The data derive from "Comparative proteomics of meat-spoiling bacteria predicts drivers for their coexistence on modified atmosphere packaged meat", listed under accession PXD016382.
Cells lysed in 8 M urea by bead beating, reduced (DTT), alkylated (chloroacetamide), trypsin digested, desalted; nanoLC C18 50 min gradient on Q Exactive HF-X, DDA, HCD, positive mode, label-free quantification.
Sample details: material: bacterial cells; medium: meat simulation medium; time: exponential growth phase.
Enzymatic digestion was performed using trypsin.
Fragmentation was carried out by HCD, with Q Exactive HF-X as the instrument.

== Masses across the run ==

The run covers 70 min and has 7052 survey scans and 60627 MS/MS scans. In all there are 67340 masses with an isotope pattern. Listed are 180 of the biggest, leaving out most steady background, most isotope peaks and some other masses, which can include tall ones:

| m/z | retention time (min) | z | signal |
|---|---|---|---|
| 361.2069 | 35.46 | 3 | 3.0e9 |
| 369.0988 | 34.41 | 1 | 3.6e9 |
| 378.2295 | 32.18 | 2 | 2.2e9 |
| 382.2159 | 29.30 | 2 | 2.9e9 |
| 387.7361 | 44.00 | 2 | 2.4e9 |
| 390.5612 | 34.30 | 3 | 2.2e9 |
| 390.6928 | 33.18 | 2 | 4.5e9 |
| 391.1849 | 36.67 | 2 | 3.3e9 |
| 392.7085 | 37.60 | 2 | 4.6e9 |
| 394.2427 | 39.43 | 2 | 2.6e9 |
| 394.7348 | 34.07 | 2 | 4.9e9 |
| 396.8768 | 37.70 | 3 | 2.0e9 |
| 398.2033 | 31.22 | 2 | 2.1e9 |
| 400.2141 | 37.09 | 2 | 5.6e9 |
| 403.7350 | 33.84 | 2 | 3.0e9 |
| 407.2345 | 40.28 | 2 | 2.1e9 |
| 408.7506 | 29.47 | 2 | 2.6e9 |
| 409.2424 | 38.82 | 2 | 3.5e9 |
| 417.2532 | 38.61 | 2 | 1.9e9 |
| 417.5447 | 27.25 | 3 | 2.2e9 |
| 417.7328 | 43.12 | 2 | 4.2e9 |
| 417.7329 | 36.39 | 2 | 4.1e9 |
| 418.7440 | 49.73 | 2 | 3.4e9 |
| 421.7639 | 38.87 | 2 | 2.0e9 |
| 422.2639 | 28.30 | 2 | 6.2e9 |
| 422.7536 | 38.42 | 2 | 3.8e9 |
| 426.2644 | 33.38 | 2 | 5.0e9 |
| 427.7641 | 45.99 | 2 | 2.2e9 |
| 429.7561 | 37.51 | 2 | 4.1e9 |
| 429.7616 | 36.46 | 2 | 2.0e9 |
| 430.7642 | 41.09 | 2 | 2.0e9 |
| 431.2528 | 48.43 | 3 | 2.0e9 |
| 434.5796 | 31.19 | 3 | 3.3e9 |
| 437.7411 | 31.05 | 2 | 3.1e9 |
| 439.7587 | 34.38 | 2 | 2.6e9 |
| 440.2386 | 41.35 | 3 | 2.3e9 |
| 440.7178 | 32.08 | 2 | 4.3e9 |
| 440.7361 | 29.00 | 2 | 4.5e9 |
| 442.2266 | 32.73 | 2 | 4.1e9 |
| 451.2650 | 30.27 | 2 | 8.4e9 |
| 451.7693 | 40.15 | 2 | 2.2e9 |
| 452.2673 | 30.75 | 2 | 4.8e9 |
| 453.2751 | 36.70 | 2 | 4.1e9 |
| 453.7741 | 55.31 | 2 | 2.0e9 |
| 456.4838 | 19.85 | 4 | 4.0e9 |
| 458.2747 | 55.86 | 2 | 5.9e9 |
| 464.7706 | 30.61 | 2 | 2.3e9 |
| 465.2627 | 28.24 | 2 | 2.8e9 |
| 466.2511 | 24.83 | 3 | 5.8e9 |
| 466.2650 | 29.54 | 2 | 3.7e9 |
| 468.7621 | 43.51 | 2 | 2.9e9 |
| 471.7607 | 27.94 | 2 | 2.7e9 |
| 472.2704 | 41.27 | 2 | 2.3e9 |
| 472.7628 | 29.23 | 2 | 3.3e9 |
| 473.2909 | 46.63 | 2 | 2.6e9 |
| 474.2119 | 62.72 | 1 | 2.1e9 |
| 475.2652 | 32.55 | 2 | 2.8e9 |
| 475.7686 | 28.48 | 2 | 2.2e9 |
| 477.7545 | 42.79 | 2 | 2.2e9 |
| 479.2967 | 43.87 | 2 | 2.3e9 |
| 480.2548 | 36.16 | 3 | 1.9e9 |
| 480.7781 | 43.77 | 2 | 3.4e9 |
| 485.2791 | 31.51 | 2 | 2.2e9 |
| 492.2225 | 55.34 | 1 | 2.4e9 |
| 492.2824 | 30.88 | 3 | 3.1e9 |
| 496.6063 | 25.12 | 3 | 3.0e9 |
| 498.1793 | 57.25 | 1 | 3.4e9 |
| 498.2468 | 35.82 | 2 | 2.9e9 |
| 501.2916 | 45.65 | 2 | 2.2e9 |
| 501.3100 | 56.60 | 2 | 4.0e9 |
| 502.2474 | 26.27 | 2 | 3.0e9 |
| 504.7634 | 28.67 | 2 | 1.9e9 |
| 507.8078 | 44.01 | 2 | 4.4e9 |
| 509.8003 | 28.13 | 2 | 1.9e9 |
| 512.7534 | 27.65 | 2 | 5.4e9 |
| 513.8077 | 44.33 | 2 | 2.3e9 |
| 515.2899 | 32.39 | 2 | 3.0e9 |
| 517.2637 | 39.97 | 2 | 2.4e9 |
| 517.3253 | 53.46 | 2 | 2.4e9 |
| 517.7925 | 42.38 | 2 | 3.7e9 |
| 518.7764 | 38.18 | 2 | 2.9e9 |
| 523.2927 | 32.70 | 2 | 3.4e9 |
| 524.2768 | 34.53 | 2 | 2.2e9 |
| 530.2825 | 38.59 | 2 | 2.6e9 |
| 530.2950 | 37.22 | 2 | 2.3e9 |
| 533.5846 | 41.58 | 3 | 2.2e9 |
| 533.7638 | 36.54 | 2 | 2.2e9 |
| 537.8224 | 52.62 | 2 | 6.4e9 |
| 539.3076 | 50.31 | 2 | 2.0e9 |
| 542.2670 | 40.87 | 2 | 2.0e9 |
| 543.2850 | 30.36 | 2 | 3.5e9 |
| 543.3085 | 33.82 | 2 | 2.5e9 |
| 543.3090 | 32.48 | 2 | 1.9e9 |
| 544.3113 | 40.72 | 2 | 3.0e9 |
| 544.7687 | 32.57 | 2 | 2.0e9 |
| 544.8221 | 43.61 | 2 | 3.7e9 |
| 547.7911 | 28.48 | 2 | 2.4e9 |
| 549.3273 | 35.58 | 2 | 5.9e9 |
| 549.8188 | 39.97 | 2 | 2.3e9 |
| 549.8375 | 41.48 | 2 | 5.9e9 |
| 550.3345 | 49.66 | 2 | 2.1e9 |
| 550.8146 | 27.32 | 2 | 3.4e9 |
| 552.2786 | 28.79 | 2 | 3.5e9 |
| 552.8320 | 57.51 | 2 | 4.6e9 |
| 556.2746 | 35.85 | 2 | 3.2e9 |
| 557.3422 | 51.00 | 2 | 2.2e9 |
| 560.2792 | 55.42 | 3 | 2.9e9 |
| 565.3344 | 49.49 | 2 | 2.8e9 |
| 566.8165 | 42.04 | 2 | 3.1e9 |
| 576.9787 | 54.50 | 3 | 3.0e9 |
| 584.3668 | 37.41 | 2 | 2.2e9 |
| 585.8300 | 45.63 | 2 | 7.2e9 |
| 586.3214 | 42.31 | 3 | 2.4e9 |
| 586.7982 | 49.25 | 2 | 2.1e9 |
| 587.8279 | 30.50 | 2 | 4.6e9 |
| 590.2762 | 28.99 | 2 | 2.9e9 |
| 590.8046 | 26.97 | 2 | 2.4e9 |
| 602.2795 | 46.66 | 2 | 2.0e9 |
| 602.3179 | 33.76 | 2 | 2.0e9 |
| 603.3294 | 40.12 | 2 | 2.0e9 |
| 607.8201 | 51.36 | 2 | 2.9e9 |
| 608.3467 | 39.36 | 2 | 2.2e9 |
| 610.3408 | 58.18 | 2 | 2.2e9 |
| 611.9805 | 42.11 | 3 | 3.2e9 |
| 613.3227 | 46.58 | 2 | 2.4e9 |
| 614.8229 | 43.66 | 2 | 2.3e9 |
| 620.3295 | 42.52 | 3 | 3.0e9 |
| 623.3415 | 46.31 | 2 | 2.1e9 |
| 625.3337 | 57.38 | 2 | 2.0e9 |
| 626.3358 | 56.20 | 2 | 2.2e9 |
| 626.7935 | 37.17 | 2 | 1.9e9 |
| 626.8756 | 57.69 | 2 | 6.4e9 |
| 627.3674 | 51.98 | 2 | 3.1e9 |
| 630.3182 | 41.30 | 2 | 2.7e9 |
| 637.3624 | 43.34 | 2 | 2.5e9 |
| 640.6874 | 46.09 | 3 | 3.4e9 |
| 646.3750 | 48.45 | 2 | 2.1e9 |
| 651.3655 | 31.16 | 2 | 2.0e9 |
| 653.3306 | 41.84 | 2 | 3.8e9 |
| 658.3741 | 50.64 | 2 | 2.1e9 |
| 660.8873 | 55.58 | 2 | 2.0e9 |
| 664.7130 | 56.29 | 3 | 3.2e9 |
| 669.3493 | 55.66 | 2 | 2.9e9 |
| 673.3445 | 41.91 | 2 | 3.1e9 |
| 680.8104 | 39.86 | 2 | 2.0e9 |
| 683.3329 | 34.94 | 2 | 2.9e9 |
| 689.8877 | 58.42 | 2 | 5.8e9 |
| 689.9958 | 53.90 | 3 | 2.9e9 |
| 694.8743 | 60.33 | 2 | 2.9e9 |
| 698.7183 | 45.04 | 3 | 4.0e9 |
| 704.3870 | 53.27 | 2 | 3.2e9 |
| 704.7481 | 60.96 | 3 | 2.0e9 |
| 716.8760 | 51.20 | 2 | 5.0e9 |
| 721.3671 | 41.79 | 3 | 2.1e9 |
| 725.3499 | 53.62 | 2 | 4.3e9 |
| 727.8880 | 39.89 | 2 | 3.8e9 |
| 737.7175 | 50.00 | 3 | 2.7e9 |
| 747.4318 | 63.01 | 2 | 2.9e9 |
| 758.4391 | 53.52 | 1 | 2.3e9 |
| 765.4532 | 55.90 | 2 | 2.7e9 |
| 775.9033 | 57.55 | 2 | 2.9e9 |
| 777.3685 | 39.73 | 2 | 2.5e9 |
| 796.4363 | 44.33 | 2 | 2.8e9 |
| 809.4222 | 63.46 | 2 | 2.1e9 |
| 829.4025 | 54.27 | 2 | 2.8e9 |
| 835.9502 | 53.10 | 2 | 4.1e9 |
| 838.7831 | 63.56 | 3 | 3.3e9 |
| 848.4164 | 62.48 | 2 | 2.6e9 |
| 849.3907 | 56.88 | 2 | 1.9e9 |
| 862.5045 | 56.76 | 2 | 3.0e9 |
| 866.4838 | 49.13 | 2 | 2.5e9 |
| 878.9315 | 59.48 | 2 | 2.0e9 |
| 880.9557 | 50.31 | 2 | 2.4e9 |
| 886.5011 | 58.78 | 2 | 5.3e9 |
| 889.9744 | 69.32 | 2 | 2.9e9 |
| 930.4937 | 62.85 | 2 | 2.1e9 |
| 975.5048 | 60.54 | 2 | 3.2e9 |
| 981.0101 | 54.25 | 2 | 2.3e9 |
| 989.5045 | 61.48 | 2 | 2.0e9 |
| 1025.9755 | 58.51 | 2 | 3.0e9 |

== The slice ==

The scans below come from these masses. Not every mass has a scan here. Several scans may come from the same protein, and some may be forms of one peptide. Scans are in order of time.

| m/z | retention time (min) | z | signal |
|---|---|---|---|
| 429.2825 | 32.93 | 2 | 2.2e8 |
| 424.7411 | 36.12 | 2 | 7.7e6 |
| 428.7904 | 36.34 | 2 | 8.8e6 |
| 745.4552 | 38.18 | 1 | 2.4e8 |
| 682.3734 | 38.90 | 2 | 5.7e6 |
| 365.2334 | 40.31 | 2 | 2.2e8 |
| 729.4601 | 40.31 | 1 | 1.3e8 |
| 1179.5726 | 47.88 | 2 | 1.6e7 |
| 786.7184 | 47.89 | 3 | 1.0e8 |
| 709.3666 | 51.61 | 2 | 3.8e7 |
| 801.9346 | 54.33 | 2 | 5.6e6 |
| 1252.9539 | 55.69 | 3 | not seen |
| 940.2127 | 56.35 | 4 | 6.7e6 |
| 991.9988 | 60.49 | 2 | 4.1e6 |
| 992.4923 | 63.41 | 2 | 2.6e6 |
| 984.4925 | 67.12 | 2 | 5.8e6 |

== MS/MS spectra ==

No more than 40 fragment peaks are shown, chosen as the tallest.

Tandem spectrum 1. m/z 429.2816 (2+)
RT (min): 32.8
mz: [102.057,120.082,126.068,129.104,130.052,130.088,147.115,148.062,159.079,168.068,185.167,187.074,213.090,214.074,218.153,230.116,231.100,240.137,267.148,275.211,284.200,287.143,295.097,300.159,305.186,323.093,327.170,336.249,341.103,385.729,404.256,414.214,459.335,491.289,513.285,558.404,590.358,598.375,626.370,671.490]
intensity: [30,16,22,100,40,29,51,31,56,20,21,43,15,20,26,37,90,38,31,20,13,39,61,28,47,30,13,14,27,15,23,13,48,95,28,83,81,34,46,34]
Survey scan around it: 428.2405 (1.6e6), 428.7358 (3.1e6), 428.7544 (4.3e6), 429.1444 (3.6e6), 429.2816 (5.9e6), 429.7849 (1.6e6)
Likeliest peptide: DAIVALKK
Certainty: 0.99
Source protein: Uracil phosphoribosyltransferase (upp, A0AB35FYW6)
Fragment assignments: y1 (147.115), y2 (275.211), y4 (459.335), y5 (558.404), y6 (671.490), y6 2+ (336.249), b2 (187.074), b3 (300.159), y1-H2O (129.104), y1-NH3 (130.088), a2 (159.079), int. AIV (284.200)

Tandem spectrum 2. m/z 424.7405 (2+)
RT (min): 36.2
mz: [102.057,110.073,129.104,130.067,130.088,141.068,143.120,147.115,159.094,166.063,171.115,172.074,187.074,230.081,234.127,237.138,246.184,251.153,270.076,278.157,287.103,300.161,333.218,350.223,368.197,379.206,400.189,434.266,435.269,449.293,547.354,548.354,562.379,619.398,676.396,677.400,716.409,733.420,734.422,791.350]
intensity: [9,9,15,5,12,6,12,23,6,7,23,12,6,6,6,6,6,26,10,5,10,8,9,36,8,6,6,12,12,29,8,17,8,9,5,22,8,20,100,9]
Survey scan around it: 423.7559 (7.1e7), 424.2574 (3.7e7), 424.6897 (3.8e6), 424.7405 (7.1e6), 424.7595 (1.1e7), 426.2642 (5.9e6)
Likeliest peptide: NGEIFLR
Certainty: 0.65
Source protein: DUF1934 domain-containing protein (KII88_07115, A0AB35G016), if the peptide is right
Fragment assignments: y3 (435.269), y4 (548.354), y5 (677.400), y6 (734.422), b2 (172.074), y6-H2O (716.409), E immonium (102.057)

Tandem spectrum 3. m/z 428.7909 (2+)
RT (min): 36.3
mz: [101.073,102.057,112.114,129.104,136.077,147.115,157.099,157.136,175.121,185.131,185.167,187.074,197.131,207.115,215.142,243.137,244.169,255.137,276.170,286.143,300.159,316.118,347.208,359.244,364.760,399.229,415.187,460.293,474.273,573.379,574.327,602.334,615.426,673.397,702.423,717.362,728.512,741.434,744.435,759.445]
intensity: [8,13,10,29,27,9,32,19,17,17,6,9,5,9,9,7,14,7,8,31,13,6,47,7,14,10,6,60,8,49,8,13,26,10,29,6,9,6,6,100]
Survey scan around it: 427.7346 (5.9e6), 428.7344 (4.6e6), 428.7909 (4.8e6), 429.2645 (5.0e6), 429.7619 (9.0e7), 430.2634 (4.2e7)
Likeliest peptide: QLNKILK
Certainty: 0.25
Source protein: DUF2207 domain-containing protein (MX635_05655, A0AAW8R7U3, Carnobacterium divergens), if the peptide is right
Fragment assignments: y1 (147.115), y5 (615.426), y6 (728.512), y6 2+ (364.760), y1-H2O (129.104), a1 (101.073)

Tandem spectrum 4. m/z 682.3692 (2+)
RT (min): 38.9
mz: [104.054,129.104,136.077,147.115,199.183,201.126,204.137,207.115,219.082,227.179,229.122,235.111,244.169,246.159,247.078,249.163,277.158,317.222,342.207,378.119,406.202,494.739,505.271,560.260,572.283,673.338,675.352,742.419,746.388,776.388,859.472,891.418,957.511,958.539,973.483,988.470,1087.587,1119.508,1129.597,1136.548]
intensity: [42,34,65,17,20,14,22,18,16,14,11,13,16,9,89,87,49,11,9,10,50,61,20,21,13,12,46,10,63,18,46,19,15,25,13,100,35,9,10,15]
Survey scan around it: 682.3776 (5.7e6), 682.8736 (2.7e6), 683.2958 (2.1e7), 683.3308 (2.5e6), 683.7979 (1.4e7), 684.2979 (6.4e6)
Likeliest peptide: YIEVIAGQNQTK
Certainty: 0.90
Source protein: DUF1934 domain-containing protein (KII88_07115, A0AB35G016)
Fragment assignments: y1 (147.115), y6 (675.352), y7 (746.388), y8 (859.472), y9 (958.539), y10 (1087.587), b2 (277.158), b3 (406.202), b4 (505.271), y1-H2O (129.104), a2 (249.163), int. EV-CO (201.126), int. EV (229.122), int. IEV (342.207), Y immonium (136.077)
Probable second peptide in the scan: MDMPDSDENLAK (2+, m/z 683.30): b2 (247.078), b3 (378.119), y7 (776.388), y8 (891.418), y9 (988.470), y10 (1119.508)

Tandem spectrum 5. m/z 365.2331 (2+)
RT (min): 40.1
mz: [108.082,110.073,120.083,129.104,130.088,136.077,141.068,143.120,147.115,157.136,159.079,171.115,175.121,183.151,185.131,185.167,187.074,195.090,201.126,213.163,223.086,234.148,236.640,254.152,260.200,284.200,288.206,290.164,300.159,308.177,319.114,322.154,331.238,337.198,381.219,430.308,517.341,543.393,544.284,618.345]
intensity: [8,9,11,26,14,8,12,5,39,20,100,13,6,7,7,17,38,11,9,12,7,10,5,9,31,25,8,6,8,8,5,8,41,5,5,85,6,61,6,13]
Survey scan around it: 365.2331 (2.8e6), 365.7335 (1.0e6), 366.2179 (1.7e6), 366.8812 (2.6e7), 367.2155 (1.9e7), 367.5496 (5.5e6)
Compared with scan 1, this peptide measures about 128.10 Da lighter. Shared peaks include that scan's b2, b3 and y1. Moved by the same mass: that scan's y4 to 331.238 (y3 here), y5 to 430.308 (y4 here), y6 to 543.393 (y5 here).
Likeliest peptide: DAIVALK
Certainty: 0.99
Source protein: Uracil phosphoribosyltransferase (upp, A0AB35FYW6)
Fragment assignments: y1 (147.115), y2 (260.200), y3 (331.238), y4 (430.308), y5 (543.393), b2 (187.074), b3 (300.159), y1-H2O (129.104), y1-NH3 (130.088), b4-H2O (381.219), a2 (159.079), int. VA-CO (143.120), int. AI-CO (157.136), int. VA (171.115), int. AI (185.131), int. IV-CO (185.167), int. IV (213.163), int. AIV (284.200)

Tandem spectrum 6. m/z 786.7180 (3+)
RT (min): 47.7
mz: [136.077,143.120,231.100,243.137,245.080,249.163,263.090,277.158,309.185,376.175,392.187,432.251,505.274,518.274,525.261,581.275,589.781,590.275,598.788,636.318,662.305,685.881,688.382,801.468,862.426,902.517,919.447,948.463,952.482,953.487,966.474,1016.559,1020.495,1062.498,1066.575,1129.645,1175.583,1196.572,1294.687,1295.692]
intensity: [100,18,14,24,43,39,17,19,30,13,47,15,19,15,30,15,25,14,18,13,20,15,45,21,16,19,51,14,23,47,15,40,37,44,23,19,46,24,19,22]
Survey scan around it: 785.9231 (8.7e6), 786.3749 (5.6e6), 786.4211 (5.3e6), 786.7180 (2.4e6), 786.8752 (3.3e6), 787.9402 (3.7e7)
Likeliest peptide: AVQEAHPDVDIYTGSLDDGLDK
Certainty: 0.90
Source protein: Uracil phosphoribosyltransferase (upp, A0AB35FYW6)
Fragment assignments: y4 (432.251), y6 (662.305), y8 (862.426), y9 (919.447), y10 (1020.495), b6 (636.318), b10 (1062.498), b11 (1175.583), a2 (143.120), int. DIY (392.187), Y immonium (136.077)
Probable second peptide in the scan: EGGHTVGAGTVTEIED (2+, m/z 786.37): y2 (263.090), y3 (376.175), b6 (581.275), b11 (966.474), b13 (1196.572)

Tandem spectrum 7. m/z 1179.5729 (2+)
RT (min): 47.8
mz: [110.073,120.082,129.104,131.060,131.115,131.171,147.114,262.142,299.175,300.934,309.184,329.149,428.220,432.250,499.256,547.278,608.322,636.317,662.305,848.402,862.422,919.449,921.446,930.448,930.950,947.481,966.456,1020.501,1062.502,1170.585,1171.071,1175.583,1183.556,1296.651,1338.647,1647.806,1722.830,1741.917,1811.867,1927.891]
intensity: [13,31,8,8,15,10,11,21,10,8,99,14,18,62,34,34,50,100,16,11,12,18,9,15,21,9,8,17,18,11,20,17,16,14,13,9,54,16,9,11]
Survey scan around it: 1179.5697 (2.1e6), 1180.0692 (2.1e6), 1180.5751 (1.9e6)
Same neutral mass as scan 6, in a different charge state and at about the same time. Recurring here: scan 6's b6, b10, b11, y4, y6, y8, y9 and y10.
Likeliest peptide: AVQEAHPDVDIYTGSLDDGLDK
Certainty: 0.99
Source protein: Uracil phosphoribosyltransferase (upp, A0AB35FYW6)
Fragment assignments: y1 (147.114), y2 (262.142), y4 (432.250), y5 (547.278), y6 (662.305), y8 (862.422), y9 (919.449), y10 (1020.501), y11 (1183.556), y12 (1296.651), y16 (1722.830), y17 2+ (930.448), b3 (299.175), b4 (428.220), b5 (499.256), b6 (636.317), b8 (848.402), b10 (1062.502), b11 (1175.583), b12 (1338.647), b17 (1811.867), y1-H2O (129.104), y17-H2O 2+ (921.446), a6 (608.322), p-NH3 2+ (1171.071), int. QEA (329.149), H immonium (110.073), y17 2+ M+1 (930.950)

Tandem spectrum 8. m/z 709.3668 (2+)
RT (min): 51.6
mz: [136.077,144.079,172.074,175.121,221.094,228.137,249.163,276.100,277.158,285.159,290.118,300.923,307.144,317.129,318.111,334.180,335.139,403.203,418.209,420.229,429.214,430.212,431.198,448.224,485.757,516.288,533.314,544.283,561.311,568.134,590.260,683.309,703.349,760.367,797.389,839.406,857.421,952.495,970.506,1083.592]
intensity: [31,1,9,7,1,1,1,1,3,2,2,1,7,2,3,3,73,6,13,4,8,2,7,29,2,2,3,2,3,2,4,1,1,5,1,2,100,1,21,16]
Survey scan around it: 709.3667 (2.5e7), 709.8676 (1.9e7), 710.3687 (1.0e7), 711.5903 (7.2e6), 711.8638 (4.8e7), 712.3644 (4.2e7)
Likeliest peptide: NGYIIPGLGDAGDR
Certainty: 0.99
Source protein: Uracil phosphoribosyltransferase (upp, A0AB35FYW6)
Fragment assignments: y1 (175.121), y4 (418.209), y6 (590.260), y7 (703.349), y8 (760.367), y9 (857.421), y9 2+ (429.214), y10 (970.506), y10 2+ (485.757), y11 (1083.592), b2 (172.074), b3 (335.139), b4 (448.224), b5 (561.311), y9-H2O (839.406), y10-H2O (952.495), b3-H2O (317.129), b3-NH3 (318.111), b4-H2O (430.212), b4-NH3 (431.198), b5-NH3 (544.283), a2 (144.079), a3 (307.144), a4 (420.229), a5 (533.314), int. GY (221.094), int. GLG (228.137), int. YI-CO (249.163), int. YI (277.158), int. GYI (334.180), Y immonium (136.077)

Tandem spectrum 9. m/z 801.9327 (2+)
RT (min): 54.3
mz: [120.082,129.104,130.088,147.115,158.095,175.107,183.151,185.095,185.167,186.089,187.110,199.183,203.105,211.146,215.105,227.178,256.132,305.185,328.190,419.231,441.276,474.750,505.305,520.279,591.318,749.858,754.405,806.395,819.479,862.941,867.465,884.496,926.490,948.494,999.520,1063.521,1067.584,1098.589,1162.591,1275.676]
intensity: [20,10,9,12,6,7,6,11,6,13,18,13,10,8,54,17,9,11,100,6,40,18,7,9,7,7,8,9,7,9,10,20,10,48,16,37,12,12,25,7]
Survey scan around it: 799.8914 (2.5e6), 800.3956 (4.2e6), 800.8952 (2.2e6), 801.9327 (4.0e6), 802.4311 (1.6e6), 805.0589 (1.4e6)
Likeliest peptide: DVLLVDPM[+15.9949]LATGGSAK
Certainty: 0.99
Source protein: Uracil phosphoribosyltransferase (upp, A0AB35FYW6)
Fragment assignments: y1 (147.115), y3 (305.185), y5 (419.231), y6 (520.279), y7 (591.318), y10 (948.494), y10 2+ (474.750), y11 (1063.521), y12 (1162.591), y13 (1275.676), b2 (215.105), b3 (328.190), b4 (441.276), y1-H2O (129.104), y1-NH3 (130.088), y10-CH4SO (884.496), y11-CH4SO (999.520), y12-CH4SO (1098.589), a2 (187.110), int. LL-CO (199.183), int. LL (227.178)

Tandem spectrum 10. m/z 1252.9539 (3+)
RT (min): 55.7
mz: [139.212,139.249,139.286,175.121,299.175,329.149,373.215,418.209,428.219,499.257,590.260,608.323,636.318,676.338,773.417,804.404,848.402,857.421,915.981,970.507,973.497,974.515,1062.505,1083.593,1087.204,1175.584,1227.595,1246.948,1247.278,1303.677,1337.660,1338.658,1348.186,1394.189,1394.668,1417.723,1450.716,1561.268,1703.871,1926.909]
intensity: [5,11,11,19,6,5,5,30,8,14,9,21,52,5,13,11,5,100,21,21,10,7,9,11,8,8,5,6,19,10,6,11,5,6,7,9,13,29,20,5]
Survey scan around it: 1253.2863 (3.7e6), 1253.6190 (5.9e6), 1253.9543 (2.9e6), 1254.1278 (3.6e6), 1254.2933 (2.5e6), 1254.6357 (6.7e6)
Compared with scan 6, the neutral mass is about 1398.71 Da heavier. Recurring here: scan 6's b6, b10 and b11.
Likeliest peptide: AVQEAHPDVDIYTGSLDDGLDKNGYIIPGLGDAGDR
Certainty: 0.99
Source protein: Uracil phosphoribosyltransferase (upp, A0AB35FYW6)
Fragment assignments: y1 (175.121), y4 (418.209), y6 (590.260), y9 (857.421), y10 (970.507), y11 (1083.593), y13 (1303.677), y14 (1417.723), y15 2+ (773.417), y18 2+ (915.981), y19 2+ (973.497), y26 2+ (1348.186), y30 2+ (1561.268), b3 (299.175), b4 (428.219), b5 (499.257), b6 (636.318), b8 (848.402), b10 (1062.505), b11 (1175.584), b12 (1338.658), b18 (1926.909), b23 2+ (1227.595), b26 2+ (1394.189), b27 2+ (1450.716), a6 (608.323), p-H2O 3+ (1246.948), p-NH3 3+ (1247.278), int. QEA (329.149)

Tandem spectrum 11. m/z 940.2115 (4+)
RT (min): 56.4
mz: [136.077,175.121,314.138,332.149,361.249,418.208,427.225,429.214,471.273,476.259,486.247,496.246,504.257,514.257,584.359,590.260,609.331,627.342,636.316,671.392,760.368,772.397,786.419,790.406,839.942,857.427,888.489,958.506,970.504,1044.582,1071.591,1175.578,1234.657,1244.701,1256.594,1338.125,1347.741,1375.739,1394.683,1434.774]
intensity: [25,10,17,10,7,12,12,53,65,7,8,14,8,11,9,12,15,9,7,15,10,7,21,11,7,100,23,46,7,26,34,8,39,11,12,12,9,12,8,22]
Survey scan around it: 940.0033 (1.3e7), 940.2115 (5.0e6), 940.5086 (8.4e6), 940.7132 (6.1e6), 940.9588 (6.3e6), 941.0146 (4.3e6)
Relative to scan 10, the neutral mass is about 0.98 Da heavier. The peaks in common include that scan's b6, b11, y1, y4, y6, y9 and y10.
Likeliest peptide: AVQEAHPDVDIYTGSLDDGLDKN[+0.9840]GYIIPGLGDAGDR
Certainty: 0.65
Source protein: Uracil phosphoribosyltransferase (upp, A0AB35FYW6), if the peptide is right
Fragment assignments: y1 (175.121), y4 (418.208), y6 (590.260), y8 (760.368), y9 (857.427), y9 2+ (429.214), y10 (970.504), b6 (636.316), b11 (1175.578), b24 2+ (1256.594), b25 2+ (1338.125), Y immonium (136.077)

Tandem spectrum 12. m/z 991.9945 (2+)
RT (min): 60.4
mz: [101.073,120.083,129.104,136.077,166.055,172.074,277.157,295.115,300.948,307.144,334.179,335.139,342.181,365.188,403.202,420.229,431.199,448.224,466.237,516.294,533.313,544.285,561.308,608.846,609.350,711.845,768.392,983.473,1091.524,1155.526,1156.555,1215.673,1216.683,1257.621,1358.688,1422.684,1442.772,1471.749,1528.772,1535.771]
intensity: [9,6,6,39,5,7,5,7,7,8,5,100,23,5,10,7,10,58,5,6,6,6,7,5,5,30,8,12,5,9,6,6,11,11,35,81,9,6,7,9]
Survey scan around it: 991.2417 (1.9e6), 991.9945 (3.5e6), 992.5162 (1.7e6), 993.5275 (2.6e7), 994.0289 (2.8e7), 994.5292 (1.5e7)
Compared with scan 8, the neutral mass is about 565.26 Da heavier. Recurring here: scan 8's b2, b3, b4 and b5. Moved by the same mass, divided by the ion's charge: that scan's y4 to 983.473 (y9 here), y6 to 1155.526 (y11 here), y9 to 1422.684 (y14 here), y9 2+ to 711.845 (y14 2+ here), y10 to 1535.771 (y15 here).
Likeliest peptide: NGYIIPGLGDAGDRLFGTM[+15.9949]
Certainty: 0.90
Source protein: Uracil phosphoribosyltransferase (upp, A0AB35FYW6)
Fragment assignments: y1 (166.055), y9 (983.473), y11 (1155.526), y14 (1422.684), y14 2+ (711.845), y15 (1535.771), y15 2+ (768.392), b2 (172.074), b3 (335.139), b4 (448.224), b5 (561.308), y11-CH4SO (1091.524), y14-CH4SO (1358.688), b4-NH3 (431.199), b5-NH3 (544.285), a3 (307.144), a4 (420.229), a5 (533.313), int. YI (277.157), int. GYI (334.179), F immonium (120.083), Y immonium (136.077)

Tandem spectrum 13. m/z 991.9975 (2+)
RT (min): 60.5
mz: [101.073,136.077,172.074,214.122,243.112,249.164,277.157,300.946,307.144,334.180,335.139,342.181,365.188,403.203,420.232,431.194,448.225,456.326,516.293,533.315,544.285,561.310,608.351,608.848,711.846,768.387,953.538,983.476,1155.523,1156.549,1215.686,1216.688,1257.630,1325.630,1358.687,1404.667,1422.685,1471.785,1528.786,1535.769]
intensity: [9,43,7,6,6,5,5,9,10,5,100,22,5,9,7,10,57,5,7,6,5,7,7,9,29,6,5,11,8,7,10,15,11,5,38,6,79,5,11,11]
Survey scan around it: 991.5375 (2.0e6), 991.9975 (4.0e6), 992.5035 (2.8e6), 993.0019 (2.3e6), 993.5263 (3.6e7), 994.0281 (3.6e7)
The same precursor as scan 12 and at about the same time. Recurring here: that scan's b4, b5, y9, y11, y14, y14 2+, y15 and y15 2+.
Likeliest peptide: NGYIIPGLGDAGDRLFGTM[+15.9949]
Certainty: 0.90
Source protein: Uracil phosphoribosyltransferase (upp, A0AB35FYW6)
Fragment assignments: y9 (983.476), y11 (1155.523), y13 (1325.630), y14 (1422.685), y14 2+ (711.846), y15 (1535.769), y15 2+ (768.387), b2 (172.074), b3 (335.139), b4 (448.225), b5 (561.310), y14-CH4SO (1358.687), y14-H2O (1404.667), b4-NH3 (431.194), b5-NH3 (544.285), a3 (307.144), a4 (420.232), a5 (533.315), int. YI-CO (249.164), int. YI (277.157), int. GYI (334.180), Y immonium (136.077)

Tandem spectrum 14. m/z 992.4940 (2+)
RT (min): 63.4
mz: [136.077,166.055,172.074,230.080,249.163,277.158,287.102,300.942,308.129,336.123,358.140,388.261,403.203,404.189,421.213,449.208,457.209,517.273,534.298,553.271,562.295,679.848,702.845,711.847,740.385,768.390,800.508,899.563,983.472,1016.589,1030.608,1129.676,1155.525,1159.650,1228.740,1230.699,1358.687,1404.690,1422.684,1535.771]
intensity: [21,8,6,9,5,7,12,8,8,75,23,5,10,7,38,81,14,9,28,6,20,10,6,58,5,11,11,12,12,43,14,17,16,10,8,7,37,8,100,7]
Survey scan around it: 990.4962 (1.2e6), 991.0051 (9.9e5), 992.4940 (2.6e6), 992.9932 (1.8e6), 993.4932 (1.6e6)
Against scan 13, the neutral mass is about 0.99 Da heavier. The peaks in common include that scan's y9, y11, y14, y14 2+, y15 and y15 2+. Moved by the same mass: scan 13's b3 to 336.123, b4 to 449.208, b5 to 562.295.
Likeliest peptide: N[+0.9840]GYIIPGLGDAGDRLFGTM[+15.9949]
Certainty: 0.80
Source protein: Uracil phosphoribosyltransferase (upp, A0AB35FYW6), if the peptide is right
Fragment assignments: y1 (166.055), y6 (740.385), y9 (983.472), y11 (1155.525), y14 (1422.684), y14 2+ (711.847), y15 (1535.771), y15 2+ (768.390), b3 (336.123), b4 (449.208), b5 (562.295), y14-CH4SO (1358.687), y14-CH4SO 2+ (679.848), y14-H2O 2+ (702.845), a3 (308.129), a4 (421.213), a5 (534.298), int. YI-CO (249.163), int. YI (277.158), Y immonium (136.077)

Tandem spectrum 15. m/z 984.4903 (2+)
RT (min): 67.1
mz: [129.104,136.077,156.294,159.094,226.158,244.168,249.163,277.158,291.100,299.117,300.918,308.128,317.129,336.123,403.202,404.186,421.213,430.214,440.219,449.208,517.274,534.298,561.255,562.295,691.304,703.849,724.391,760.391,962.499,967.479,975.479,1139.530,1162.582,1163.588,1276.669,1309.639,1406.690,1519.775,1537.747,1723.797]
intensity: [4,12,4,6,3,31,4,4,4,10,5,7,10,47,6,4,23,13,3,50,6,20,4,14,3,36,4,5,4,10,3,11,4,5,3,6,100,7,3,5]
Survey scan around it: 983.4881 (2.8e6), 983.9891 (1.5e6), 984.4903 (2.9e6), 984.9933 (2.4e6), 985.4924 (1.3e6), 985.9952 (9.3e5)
Likeliest peptide: N[+0.9840]GYIIPGLGDAGDRLFGTM
Certainty: 0.85
Source protein: Uracil phosphoribosyltransferase (upp, A0AB35FYW6)
Fragment assignments: y3 (308.128), y6 (724.391), y9 (967.479), y11 (1139.530), y13 (1309.639), y14 (1406.690), y14 2+ (703.849), y15 (1519.775), y15 2+ (760.391), b3 (336.123), b4 (449.208), b5 (562.295), a4 (421.213), a5 (534.298), p-H2O 2+ (975.479), int. YI-CO (249.163), int. YI (277.158), int. PGLGD (440.219), Y immonium (136.077)

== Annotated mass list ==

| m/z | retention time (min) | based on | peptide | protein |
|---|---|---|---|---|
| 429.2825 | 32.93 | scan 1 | DAIVALKK | upp |
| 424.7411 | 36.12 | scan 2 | NGEIFLR (uncertain) | DUF1934 domain-containing protein (A0AB35G016), if the peptide is right |
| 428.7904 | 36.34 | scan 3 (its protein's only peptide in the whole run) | QLNKILK (only a guess) | DUF2207 domain-containing protein (A0AAW8R7U3), if the peptide is right (rests on one peptide) |
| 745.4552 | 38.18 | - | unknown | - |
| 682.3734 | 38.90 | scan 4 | YIEVIAGQNQTK | DUF1934 domain-containing protein (A0AB35G016) |
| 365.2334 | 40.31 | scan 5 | DAIVALK | upp |
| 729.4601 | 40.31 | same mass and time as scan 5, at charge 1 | DAIVALK | upp |
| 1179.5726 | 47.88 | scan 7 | AVQEAHPDVDIYTGSLDDGLDK | upp |
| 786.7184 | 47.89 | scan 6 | AVQEAHPDVDIYTGSLDDGLDK | upp |
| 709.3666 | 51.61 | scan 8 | NGYIIPGLGDAGDR | upp |
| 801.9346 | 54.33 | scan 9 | DVLLVDPM[+15.9949]LATGGSAK | upp |
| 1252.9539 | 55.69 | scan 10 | AVQEAHPDVDIYTGSLDDGLDKNGYIIPGLGDAGDR | upp |
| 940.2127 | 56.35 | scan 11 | AVQEAHPDVDIYTGSLDDGLDKN[+0.9840]GYIIPGLGDAGDR (uncertain) | upp, if the peptide is right |
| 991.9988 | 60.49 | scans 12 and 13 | NGYIIPGLGDAGDRLFGTM[+15.9949] | upp |
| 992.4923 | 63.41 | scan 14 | N[+0.9840]GYIIPGLGDAGDRLFGTM[+15.9949] (uncertain) | upp, if the peptide is right |
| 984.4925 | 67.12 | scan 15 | N[+0.9840]GYIIPGLGDAGDRLFGTM | upp |

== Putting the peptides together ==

- Scans 1, 5, 6, 7, 8, 9, 10, 12, 13 and 15: 7 peptides of Uracil phosphoribosyltransferase (upp, A0AB35FYW6). These scans cover residues 126-149 and 169-209 of its 209 residues. Scans 11 and 14 may belong here too.